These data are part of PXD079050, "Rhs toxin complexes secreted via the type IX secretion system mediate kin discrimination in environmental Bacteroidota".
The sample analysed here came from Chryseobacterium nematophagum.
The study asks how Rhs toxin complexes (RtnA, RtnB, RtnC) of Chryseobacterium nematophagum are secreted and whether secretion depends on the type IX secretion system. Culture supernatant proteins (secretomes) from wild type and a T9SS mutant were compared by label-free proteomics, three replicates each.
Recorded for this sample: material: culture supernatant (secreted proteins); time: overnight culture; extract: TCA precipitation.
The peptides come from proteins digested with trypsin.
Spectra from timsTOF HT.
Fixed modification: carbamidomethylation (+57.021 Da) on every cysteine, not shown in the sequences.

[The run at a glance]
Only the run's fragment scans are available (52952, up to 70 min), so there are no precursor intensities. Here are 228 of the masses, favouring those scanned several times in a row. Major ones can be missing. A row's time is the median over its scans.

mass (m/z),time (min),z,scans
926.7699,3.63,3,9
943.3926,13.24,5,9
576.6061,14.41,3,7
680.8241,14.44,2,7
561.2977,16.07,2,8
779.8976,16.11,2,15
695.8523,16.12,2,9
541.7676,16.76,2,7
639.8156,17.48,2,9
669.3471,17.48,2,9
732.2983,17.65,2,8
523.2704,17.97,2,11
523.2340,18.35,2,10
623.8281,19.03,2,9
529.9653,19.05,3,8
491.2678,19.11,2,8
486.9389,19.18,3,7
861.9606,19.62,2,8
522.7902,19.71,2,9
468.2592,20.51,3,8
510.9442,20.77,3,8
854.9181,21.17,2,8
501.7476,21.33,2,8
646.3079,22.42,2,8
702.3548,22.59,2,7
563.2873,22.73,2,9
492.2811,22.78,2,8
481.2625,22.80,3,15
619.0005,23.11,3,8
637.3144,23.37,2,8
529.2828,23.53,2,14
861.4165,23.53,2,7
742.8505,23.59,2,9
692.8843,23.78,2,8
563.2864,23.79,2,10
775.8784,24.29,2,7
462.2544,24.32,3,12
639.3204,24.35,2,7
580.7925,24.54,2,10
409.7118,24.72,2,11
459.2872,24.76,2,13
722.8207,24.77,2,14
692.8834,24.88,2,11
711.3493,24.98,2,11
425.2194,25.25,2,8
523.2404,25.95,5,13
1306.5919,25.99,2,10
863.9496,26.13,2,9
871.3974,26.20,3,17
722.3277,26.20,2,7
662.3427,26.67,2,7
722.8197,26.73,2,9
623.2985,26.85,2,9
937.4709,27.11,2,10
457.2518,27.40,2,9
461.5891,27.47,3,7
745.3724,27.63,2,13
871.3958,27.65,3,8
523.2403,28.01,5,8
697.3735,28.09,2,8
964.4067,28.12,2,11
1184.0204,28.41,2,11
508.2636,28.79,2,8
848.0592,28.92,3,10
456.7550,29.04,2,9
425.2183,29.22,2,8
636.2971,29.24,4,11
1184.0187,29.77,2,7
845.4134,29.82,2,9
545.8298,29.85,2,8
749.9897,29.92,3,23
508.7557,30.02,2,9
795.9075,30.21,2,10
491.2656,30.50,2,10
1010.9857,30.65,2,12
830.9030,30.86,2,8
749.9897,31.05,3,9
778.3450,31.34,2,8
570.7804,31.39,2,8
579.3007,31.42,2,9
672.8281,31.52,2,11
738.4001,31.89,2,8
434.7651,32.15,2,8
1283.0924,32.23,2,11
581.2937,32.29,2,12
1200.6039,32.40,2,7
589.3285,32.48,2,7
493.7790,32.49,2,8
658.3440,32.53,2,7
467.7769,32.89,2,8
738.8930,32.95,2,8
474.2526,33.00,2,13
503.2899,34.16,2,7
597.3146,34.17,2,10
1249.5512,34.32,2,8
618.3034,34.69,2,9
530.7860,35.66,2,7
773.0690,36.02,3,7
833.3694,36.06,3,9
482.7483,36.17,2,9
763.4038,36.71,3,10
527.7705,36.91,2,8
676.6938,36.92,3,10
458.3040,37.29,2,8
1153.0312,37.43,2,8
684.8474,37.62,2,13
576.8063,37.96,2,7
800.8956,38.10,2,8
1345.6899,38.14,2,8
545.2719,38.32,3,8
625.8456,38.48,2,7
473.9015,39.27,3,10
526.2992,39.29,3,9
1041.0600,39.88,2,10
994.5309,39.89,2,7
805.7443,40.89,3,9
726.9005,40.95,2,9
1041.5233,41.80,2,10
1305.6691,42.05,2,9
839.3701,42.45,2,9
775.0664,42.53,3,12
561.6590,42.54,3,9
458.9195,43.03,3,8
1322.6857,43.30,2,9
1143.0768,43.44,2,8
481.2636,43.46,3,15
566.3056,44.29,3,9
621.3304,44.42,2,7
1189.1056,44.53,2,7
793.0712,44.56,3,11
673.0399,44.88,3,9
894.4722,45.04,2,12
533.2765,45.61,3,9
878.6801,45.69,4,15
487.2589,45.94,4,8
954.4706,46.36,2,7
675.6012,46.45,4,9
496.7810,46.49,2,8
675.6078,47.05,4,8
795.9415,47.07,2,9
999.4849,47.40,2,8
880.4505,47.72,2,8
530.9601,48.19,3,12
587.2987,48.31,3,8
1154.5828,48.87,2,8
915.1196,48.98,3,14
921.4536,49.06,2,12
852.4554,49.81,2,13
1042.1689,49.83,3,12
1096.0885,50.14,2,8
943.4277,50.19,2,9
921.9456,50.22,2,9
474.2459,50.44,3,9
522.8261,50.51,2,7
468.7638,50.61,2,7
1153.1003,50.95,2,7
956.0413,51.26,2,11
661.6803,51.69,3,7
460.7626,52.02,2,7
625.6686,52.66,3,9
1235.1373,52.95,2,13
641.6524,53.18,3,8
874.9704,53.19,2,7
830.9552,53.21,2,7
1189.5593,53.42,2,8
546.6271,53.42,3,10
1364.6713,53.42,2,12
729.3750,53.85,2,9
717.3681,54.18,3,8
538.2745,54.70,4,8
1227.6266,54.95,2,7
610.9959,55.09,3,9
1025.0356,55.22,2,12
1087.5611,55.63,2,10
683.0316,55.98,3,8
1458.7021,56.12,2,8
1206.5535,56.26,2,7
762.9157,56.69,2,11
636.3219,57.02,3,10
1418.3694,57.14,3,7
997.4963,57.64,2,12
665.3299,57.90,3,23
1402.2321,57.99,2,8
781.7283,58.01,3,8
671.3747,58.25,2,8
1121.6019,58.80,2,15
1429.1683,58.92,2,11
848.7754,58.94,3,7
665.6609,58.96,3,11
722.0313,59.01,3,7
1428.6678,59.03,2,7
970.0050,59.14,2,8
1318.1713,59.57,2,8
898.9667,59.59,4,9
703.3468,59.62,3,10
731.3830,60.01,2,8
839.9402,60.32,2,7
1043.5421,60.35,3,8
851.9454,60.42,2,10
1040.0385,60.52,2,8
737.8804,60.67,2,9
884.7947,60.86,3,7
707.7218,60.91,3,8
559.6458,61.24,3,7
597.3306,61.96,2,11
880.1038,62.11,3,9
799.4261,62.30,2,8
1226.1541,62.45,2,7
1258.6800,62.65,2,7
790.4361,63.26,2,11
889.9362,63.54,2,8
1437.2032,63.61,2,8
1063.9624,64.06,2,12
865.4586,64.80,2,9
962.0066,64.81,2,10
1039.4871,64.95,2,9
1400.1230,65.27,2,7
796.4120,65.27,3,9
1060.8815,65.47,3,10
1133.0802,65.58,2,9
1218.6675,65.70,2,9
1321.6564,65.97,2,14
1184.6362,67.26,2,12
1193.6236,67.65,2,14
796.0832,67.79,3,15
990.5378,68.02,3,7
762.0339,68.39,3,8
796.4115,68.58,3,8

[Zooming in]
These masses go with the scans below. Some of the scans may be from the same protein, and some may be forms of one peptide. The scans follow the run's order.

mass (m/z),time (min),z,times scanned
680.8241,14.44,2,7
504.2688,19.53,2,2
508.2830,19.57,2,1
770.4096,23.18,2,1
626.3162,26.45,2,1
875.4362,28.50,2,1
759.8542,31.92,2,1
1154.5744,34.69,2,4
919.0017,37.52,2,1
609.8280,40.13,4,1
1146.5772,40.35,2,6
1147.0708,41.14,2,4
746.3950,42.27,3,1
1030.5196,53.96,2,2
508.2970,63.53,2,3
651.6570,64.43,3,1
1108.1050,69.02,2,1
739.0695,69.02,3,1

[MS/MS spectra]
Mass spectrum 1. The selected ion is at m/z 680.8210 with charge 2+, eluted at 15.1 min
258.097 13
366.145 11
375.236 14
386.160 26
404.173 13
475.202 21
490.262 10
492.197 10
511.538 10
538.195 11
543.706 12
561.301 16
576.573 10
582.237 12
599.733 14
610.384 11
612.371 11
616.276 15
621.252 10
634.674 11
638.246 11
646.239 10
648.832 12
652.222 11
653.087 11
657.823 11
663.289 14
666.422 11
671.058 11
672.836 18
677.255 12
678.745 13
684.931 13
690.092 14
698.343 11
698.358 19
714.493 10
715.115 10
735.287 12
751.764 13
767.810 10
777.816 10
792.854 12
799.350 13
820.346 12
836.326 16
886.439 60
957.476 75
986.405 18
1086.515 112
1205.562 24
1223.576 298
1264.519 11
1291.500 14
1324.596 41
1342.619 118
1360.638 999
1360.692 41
Peptide: unassigned

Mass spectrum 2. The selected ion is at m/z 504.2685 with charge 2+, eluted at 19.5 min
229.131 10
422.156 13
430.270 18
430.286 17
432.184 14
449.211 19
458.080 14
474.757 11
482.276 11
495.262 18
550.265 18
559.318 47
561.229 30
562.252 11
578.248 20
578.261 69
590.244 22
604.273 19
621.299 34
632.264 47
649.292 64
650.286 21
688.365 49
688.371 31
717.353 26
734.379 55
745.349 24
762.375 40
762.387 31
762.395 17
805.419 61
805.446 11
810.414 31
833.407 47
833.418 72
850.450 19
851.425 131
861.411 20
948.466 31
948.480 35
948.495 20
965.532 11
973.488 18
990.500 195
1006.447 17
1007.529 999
Peptide: GYEVEAIAR
Confidence: 0.90
Not ruled out: -
Protein: NAD-dependent epimerase/dehydratase family protein (D1632_15910, A0A3M7LAI4)
Fragment matches:
649.292,b6
734.379,a7
559.318,y5
833.407,b8
762.375,b7
578.248,b5
449.211,b4
430.270,y4
495.262,prec-H2O²⁺
229.131,y2-NH3

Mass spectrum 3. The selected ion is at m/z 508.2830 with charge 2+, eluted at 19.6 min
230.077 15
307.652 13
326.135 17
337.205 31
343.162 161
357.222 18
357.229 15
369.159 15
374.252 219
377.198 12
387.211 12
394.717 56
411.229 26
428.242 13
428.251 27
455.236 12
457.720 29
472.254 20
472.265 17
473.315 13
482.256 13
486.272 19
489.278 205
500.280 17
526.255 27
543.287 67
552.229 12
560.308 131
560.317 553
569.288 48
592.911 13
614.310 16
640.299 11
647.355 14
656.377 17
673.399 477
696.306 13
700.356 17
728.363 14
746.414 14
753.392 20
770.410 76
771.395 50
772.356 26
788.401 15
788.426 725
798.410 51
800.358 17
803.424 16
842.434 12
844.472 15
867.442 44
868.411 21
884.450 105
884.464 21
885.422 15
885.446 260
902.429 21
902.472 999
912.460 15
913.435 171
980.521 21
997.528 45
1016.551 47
Peptide: INDLADKAR
Confidence: 0.99
Not ruled out: -
Protein: Uncharacterized protein (D1631_10215, A0A3M7TH35)
Fragment matches:
902.472,y8
788.426,y7
560.317,y5
673.399,y6
885.446,y8-NH3
374.252,y3
489.278,y4
343.162,b3
770.410,b7
543.287,y5-NH3
394.717,y7²⁺
771.395,y7-NH3
337.205,y6²⁺
428.251,internal-LADK
884.464,y8-H2O
472.254,y4-NH3
357.222,y3-NH3
656.377,y6-NH3
326.135,b3-NH3
230.077,internal-ND
377.198,b7-NH3²⁺

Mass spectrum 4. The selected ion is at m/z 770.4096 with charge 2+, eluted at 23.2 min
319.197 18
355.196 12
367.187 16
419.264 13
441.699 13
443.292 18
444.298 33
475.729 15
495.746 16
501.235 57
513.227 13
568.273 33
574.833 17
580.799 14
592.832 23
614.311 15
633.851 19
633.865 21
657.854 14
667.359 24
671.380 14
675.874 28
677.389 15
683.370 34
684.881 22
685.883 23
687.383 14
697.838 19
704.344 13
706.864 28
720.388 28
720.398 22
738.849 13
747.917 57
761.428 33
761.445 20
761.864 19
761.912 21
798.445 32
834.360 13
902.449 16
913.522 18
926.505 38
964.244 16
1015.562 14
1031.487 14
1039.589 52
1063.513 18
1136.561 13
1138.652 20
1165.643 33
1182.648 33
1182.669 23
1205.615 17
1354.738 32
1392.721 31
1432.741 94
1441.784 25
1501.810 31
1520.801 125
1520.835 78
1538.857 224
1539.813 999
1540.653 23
Peptide: DASQVLQHDKVTAK
Confidence: 0.90
Not ruled out: -
Protein: NAD-dependent epimerase/dehydratase family protein (D1632_15910, A0A3M7LAI4)
Fragment matches:
1539.813,prec
501.235,b5
1039.589,y9
926.505,y8
798.445,y7
633.865,y11²⁺
761.912,prec-NH3²⁺
1138.652,y10
319.197,y3
614.311,b6
677.389,y12²⁺

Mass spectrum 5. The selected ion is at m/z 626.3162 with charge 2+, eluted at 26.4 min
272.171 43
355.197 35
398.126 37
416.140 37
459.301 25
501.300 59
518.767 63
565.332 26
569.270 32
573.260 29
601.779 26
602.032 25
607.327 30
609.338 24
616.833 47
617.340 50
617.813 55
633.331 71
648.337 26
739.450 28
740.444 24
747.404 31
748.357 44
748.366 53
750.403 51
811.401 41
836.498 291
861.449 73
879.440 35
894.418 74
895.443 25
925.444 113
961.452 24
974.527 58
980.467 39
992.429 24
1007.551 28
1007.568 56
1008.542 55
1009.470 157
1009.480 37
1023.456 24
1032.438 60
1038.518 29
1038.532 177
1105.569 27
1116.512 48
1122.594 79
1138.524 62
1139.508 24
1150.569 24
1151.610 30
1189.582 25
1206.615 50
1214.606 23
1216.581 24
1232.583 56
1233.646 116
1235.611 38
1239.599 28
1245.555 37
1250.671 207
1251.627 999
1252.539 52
Peptide: unidentified

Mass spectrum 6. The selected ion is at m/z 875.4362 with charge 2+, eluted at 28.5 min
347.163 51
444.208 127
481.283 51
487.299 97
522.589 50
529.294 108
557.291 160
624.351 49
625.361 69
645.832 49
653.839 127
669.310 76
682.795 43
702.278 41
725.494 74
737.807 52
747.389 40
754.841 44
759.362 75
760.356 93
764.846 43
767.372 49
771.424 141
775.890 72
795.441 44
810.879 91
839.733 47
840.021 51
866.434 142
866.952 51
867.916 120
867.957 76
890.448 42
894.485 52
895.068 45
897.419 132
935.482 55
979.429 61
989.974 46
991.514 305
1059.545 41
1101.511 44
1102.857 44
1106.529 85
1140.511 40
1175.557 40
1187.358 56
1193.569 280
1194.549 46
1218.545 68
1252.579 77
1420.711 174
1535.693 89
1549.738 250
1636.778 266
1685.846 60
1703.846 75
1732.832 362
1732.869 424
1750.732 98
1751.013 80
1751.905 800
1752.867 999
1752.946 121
Peptide: ISENLSDGYFHSRPK
Confidence: 0.99
Not ruled out: -
Protein: Pyridoxine/pyridoxamine 5'-phosphate oxidase (pdxH, A0A3M7LCR8)
Fragment matches:
991.514,y8
1193.569,y10
1636.778,y14
1549.738,y13
1420.711,y12
557.291,b5
866.434,prec-H2O²⁺
771.424,y6
444.208,b4
653.839,y11²⁺
529.294,a5
487.299,y4
1106.529,y9
759.362,b7
979.429,b9
624.351,y5
1175.557,y10-H2O

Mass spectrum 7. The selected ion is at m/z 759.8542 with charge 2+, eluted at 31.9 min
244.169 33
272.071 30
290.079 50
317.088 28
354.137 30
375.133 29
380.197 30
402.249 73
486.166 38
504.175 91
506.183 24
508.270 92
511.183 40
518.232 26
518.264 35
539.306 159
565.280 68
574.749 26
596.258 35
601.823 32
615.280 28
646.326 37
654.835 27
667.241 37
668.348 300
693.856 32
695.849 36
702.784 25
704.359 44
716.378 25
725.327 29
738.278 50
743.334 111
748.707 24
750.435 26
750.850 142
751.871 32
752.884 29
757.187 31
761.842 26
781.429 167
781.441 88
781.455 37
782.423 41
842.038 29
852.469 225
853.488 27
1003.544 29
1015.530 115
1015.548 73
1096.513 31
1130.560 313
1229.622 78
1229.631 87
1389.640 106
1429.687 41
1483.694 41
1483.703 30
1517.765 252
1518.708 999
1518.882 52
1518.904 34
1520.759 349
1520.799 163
Peptide: ECVDYAIEHNLR
Confidence: 0.99
Not ruled out: -
Protein: TolC family protein (D1632_02390, A0A3M7LDM5)
Fragment matches:
1518.708,prec
1130.560,y9
668.348,y5
852.469,y7
781.429,y6
539.306,y4
750.850,prec-H2O²⁺
1015.530,y8
508.270,y8²⁺
504.175,b4
1229.631,y10
402.249,y3
290.079,b2
738.278,b6
486.166,b4-H2O
667.241,b5
272.071,b2-H2O
375.133,internal-CVD

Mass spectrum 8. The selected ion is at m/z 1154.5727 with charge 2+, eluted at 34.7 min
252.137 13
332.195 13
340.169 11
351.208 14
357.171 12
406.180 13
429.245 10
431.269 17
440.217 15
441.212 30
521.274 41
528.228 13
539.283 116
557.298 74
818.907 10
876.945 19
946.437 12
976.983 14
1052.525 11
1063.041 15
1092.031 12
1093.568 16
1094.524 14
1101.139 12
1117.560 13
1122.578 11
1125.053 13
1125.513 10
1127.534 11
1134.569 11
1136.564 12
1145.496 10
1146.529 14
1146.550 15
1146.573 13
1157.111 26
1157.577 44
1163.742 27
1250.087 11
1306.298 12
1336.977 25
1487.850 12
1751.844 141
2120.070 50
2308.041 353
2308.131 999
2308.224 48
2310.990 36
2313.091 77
Peptide: TSPATVPTM(+15.99)GTSTSTAEQIVQGK
Confidence: 0.60
Not ruled out: -
Protein: Cytochrome C (D1632_01175, A0A3M7LEV6), if the peptide is right
Fragment matches:
1751.844,y17
539.283,b6-H2O
557.298,b6
2120.070,y21
431.269,y4
440.217,b5-H2O
332.195,y3
357.171,b4
1122.578,prec-CH4SO²⁺
818.907,y16-H2O²⁺

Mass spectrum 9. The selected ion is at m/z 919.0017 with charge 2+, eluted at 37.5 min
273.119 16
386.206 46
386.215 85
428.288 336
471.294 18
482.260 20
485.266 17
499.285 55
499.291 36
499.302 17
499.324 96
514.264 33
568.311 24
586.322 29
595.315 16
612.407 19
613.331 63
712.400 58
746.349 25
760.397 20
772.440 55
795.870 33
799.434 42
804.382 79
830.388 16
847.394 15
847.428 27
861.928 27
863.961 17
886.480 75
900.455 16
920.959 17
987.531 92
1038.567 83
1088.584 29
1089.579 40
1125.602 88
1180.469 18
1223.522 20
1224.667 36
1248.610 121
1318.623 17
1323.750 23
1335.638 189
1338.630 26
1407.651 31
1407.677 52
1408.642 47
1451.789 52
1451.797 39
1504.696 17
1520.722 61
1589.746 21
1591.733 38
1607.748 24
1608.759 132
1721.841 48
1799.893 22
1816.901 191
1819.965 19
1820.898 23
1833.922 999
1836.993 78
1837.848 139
Peptide: GSQLGAVVSPQSQVIPNR
Confidence: 0.90
Not ruled out: -
Protein: Pyridoxine/pyridoxamine 5'-phosphate oxidase (pdxH, A0A3M7LCR8)
Fragment matches:
1125.602,y10
386.215,y3
1038.567,y9
1836.993,prec
613.331,b7
712.400,b8
1451.789,b15
386.206,b4
799.434,b9
1451.797,y14
1224.667,y11
514.264,b6
1323.750,y12
499.302,y4
273.119,b3
595.315,b7-H2O
Apparently also in the isolation window: ILSNASCTTNCLAPLAK (2+, m/z 917.47): y4 428.288, b5 499.291, y5 499.324, b6 586.322, y6 612.407, b7 746.349, y7 772.440, b8 847.394, y8 886.480, y9 987.531, y10 1088.584, y11 1248.610, y12 1335.638, y14 1520.722, y15 1607.748

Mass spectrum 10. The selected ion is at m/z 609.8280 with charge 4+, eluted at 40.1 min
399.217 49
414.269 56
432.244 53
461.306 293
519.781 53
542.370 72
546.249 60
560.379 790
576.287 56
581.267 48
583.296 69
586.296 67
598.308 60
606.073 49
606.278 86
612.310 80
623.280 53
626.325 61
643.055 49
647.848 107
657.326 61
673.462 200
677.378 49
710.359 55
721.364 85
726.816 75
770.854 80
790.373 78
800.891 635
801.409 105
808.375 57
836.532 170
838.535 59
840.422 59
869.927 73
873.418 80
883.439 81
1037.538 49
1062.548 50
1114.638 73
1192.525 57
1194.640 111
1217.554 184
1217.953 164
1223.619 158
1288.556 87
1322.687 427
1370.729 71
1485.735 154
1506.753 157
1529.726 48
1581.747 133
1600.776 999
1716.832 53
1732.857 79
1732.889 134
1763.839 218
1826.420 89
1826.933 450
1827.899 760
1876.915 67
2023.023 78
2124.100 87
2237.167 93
Peptide: AKLTTEQHQWVYDYIVSVKK
Confidence: 0.99
Not ruled out: -
Protein: Cytochrome C (D1632_01175, A0A3M7LEV6)
Fragment matches:
1600.776,b13
560.379,y5
800.891,b13²⁺
1322.687,b11
461.306,y4
1763.839,b14
673.462,y6
836.532,y7
1223.619,b10
1485.735,b12
2237.167,y18
2124.100,y17
721.364,b18³⁺
612.310,b10²⁺
873.418,b14-H2O²⁺
2023.023,y16
542.370,y5-H2O
1876.915,b15
598.308,y14³⁺
414.269,b4
1062.548,y17²⁺
1037.538,b9

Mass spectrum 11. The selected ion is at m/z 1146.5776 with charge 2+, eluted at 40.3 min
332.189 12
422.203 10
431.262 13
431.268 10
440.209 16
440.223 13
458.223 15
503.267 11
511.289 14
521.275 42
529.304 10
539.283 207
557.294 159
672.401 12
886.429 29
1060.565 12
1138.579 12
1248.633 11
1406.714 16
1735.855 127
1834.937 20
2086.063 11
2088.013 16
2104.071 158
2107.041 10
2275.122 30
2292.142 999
Peptide: TSPATVPTMGTSTSTAEQIVQGK
Confidence: 0.90
Not ruled out: -
Protein: Cytochrome C (D1632_01175, A0A3M7LEV6)
Fragment matches:
2292.142,prec
539.283,b6-H2O
557.294,b6
2104.071,y21
1735.855,y17
886.429,b9
1834.937,y18
1406.714,y14
440.209,b5-H2O
458.223,b5
431.262,y4
672.401,y6
332.189,y3
1060.565,y10
1248.633,y12
2086.063,y21-H2O

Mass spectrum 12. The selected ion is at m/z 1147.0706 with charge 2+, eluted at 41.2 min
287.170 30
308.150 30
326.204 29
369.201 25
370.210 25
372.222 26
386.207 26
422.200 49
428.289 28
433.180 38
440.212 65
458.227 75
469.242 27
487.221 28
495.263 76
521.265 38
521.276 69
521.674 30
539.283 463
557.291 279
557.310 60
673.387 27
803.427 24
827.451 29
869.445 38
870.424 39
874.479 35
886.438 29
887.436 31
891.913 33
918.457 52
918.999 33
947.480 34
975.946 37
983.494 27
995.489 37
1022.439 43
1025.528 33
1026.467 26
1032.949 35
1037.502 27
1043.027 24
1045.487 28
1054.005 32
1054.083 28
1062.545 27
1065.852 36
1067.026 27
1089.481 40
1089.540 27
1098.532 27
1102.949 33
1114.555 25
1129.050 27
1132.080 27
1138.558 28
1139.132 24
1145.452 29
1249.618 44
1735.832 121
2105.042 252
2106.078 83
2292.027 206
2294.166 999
Peptide: unassigned

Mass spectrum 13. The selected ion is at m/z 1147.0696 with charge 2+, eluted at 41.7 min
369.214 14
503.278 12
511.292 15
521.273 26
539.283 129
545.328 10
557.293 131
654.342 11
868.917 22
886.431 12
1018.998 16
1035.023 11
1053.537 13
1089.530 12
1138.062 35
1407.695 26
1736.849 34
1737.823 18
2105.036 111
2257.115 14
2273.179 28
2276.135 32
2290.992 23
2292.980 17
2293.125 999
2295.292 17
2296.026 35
Against scan 11, the neutral mass is about 0.98 Da heavier. The peaks in common include scan 11's b6 and b9. Moved by the same mass: that scan's y14 to 1407.695, y17 to 1736.849, y21 to 2105.036.
Peptide: TSPATVPTMGTSTSTAEQIVQ(+0.98)GK
Confidence: 0.50
Not ruled out: -
Protein: Cytochrome C (D1632_01175, A0A3M7LEV6), if the peptide is right
Fragment matches:
2293.125,prec
557.293,b6
539.283,b6-H2O
2105.036,y21
1138.062,prec-H2O²⁺
1736.849,y17
1407.695,y14
868.917,y17²⁺
369.214,internal-PATV
886.431,b9
654.342,b7
545.328,y5

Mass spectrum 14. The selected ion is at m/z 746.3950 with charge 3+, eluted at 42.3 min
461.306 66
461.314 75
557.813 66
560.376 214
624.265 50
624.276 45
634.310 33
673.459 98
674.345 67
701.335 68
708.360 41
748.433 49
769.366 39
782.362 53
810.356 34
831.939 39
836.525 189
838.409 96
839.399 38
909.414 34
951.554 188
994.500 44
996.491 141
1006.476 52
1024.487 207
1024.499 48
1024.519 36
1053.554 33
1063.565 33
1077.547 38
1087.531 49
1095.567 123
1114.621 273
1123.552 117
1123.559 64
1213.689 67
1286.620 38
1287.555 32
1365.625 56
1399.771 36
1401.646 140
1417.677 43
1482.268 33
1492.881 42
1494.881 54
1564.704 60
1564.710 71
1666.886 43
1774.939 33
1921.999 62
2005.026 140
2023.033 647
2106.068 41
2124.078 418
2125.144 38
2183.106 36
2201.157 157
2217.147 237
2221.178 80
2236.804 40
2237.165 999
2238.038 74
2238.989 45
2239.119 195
Relative to scan 10, the neutral mass is about 199.12 Da lighter. Recurring here: that scan's y4, y5, y6, y7, y16 and y17. Moved by the same mass: that scan's b9 to 838.409 (b7 here), b10 to 1024.487 (b8 here), b11 to 1123.552 (b9 here), b12 to 1286.620 (b10 here), b13 to 1401.646 (b11 here).
Peptide: LTTEQHQWVYDYIVSVKK
Confidence: 0.99
Not ruled out: -
Protein: Cytochrome C (D1632_01175, A0A3M7LEV6)
Fragment matches:
2237.165,prec
2023.033,y16
2124.078,y17
1114.621,y9
560.376,y5
1024.487,b8
836.525,y7
951.554,y8
996.491,a8
1401.646,b11
2005.026,y16-H2O
1095.567,a9
1123.552,b9
673.459,y6
838.409,b7
701.335,b11²⁺
1213.689,y10
557.813,y9²⁺
461.306,y4
1921.999,y15
1564.704,b12
1006.476,b8-H2O
2106.068,y17-H2O
1286.620,b10
839.399,b13²⁺
1399.771,y11
1053.554,y17-H2O²⁺
1774.939,y14-H2O

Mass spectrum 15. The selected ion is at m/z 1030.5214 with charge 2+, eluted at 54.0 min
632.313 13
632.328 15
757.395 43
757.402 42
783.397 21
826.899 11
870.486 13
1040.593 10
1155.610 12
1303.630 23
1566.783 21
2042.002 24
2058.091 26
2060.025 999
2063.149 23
Peptide: FFISHGTDDAVIPLEWGR
Confidence: 0.90
Not ruled out: -
Protein: Phospholipase (D1632_14370, A0A3M7LBD1)
Fragment matches:
2060.025,prec
757.395,b14²⁺
757.402,y6
1303.630,b12
783.397,y14²⁺
632.313,b5
870.486,y7
1155.610,y10
826.899,y15²⁺
1040.593,y9

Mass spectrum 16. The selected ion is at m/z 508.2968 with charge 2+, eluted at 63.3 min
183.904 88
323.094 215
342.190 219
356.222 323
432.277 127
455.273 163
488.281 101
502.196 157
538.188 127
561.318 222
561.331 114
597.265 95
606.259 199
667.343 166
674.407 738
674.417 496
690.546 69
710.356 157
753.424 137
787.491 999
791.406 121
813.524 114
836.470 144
Peptide: unknown

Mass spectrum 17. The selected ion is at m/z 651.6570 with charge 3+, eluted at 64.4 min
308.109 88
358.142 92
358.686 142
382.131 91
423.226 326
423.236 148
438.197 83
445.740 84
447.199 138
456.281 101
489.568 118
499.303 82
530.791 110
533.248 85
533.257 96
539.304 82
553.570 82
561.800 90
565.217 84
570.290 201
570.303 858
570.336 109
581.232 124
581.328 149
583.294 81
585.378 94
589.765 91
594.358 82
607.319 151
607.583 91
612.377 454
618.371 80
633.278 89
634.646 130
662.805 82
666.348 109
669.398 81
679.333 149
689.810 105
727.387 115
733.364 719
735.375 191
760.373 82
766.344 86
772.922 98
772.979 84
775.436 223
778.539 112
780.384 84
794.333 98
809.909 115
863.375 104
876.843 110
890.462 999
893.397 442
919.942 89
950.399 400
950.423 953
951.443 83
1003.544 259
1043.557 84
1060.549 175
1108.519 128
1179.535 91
Peptide: KAADLLYDLGCYFTFR
Confidence: 0.99
Not ruled out: -
Protein: Phospholipase (D1632_14370, A0A3M7LBD1)
Fragment matches:
890.462,b8
950.423,y7
570.303,y4
733.364,y5
612.377,b6
893.397,y6
1003.544,b9
775.436,b7
1060.549,b10
423.236,y3
447.199,y6²⁺
530.791,b10²⁺
589.765,y9²⁺
445.740,b8²⁺
1043.557,b10-NH3
438.197,y6-H2O²⁺
594.358,b6-H2O

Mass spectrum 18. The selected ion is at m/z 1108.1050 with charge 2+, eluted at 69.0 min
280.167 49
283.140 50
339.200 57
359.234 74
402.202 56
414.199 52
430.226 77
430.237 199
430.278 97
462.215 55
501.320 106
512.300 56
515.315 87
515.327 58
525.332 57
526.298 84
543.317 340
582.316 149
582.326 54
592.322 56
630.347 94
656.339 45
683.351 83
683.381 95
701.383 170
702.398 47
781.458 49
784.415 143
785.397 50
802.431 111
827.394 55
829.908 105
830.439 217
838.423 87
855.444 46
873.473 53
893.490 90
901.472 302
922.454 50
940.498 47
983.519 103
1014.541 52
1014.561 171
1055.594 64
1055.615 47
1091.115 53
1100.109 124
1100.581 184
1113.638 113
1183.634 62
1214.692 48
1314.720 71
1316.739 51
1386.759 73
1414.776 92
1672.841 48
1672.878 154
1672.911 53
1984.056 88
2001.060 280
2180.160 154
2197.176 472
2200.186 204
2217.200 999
Peptide: ITTNIGTTAQTVLAEAEAALAR
Confidence: 0.99
Not ruled out: -
Protein: TolC family protein (D1632_02390, A0A3M7LDM5)
Fragment matches:
543.317,b5
901.472,y9
2001.060,y20
830.439,y8
1014.561,y10
701.383,b7
1672.878,y17
784.415,b8-H2O
1113.638,y11
802.431,b8
501.320,y5
983.519,b10-H2O
430.278,y4
683.381,b7-H2O
630.347,y6
893.490,y18²⁺
1984.056,y20-NH3
515.315,a5
526.298,b5-NH3
430.226,b4
359.234,y3
1314.720,b13
1183.634,b12-H2O
582.326,b6-H2O
873.473,b9
785.397,b8-NH3
1214.692,y12
855.444,b9-H2O

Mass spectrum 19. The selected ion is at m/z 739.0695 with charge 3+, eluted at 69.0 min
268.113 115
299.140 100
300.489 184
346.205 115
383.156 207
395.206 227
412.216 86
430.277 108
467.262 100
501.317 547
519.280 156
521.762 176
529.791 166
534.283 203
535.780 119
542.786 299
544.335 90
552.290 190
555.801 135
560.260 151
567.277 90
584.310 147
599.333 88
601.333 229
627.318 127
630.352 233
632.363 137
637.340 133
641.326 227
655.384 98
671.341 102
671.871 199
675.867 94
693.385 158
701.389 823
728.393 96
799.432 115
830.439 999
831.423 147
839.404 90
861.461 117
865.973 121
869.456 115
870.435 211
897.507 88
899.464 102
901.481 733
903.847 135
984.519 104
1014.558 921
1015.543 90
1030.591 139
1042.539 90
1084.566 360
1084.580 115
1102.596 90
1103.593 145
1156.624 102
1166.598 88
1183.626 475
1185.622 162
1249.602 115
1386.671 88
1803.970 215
Same neutral mass as scan 18, in a different charge state and at about the same time. Shared peaks include scan 18's b7, y4, y5, y6, y8, y9 and y10.
Peptide: ITTNIGTTAQTVLAEAEAALAR
Confidence: 0.90
Not ruled out: -
Protein: TolC family protein (D1632_02390, A0A3M7LDM5)
Fragment matches:
830.439,y8
1014.558,y10
701.389,b7
901.481,y9
501.317,y5
1183.626,b12-H2O
1084.566,b11-H2O
630.352,y6
671.871,y13²⁺
799.432,y16-H2O²⁺
430.277,y4
1042.539,y21-H2O²⁺
599.333,y12-NH3²⁺
412.216,b4-H2O

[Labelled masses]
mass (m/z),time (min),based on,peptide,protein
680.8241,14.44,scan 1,unknown,-
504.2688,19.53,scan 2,GYEVEAIAR,NAD-dependent epimerase/dehydratase family protein (A0A3M7LAI4)
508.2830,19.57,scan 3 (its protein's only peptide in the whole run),INDLADKAR,Uncharacterized protein (A0A3M7TH35) (rests on one peptide)
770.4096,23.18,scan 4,DASQVLQHDKVTAK,NAD-dependent epimerase/dehydratase family protein (A0A3M7LAI4)
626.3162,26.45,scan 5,unknown,-
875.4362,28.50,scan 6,ISENLSDGYFHSRPK,pdxH
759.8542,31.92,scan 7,ECVDYAIEHNLR,TolC family protein (A0A3M7LDM5)
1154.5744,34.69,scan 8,TSPATVPTM(+15.99)GTSTSTAEQIVQGK (uncertain),"Cytochrome C (A0A3M7LEV6), if the peptide is right"
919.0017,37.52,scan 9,GSQLGAVVSPQSQVIPNR,pdxH
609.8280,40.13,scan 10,AKLTTEQHQWVYDYIVSVKK,Cytochrome C (A0A3M7LEV6)
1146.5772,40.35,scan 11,TSPATVPTMGTSTSTAEQIVQGK,Cytochrome C (A0A3M7LEV6)
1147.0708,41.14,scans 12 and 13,TSPATVPTMGTSTSTAEQIVQ(+0.98)GK (uncertain),"Cytochrome C (A0A3M7LEV6), if the peptide is right"
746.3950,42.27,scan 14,LTTEQHQWVYDYIVSVKK,Cytochrome C (A0A3M7LEV6)
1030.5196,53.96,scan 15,FFISHGTDDAVIPLEWGR,Phospholipase (A0A3M7LBD1)
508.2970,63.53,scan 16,unknown,-
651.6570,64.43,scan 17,KAADLLYDLGCYFTFR,Phospholipase (A0A3M7LBD1)
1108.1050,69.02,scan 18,ITTNIGTTAQTVLAEAEAALAR,TolC family protein (A0A3M7LDM5)
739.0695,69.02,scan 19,ITTNIGTTAQTVLAEAEAALAR,TolC family protein (A0A3M7LDM5)

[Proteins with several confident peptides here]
- Scans 2 and 4: 2 peptides of NAD-dependent epimerase/dehydratase family protein (D1632_15910, A0A3M7LAI4). These scans cover residues 25-47 of its 216 residues.
- Scans 6 and 9: 2 peptides of Pyridoxine/pyridoxamine 5'-phosphate oxidase (pdxH, A0A3M7LCR8). These scans cover residues 116-148 of its 213 residues.
- Scans 7, 18 and 19: 2 peptides of TolC family protein (D1632_02390, A0A3M7LDM5). These scans cover residues 26-37 and 168-189 of its 448 residues.
- Scans 10, 11 and 14: 3 peptides of Cytochrome C (D1632_01175, A0A3M7LEV6). These scans cover residues 22-44 and 79-98 of its 98 residues. Scans 8 and 13 may belong here too.
- Scans 15 and 17: 2 peptides of Phospholipase (D1632_14370, A0A3M7LBD1). These scans cover residues 157-190 of its 212 residues.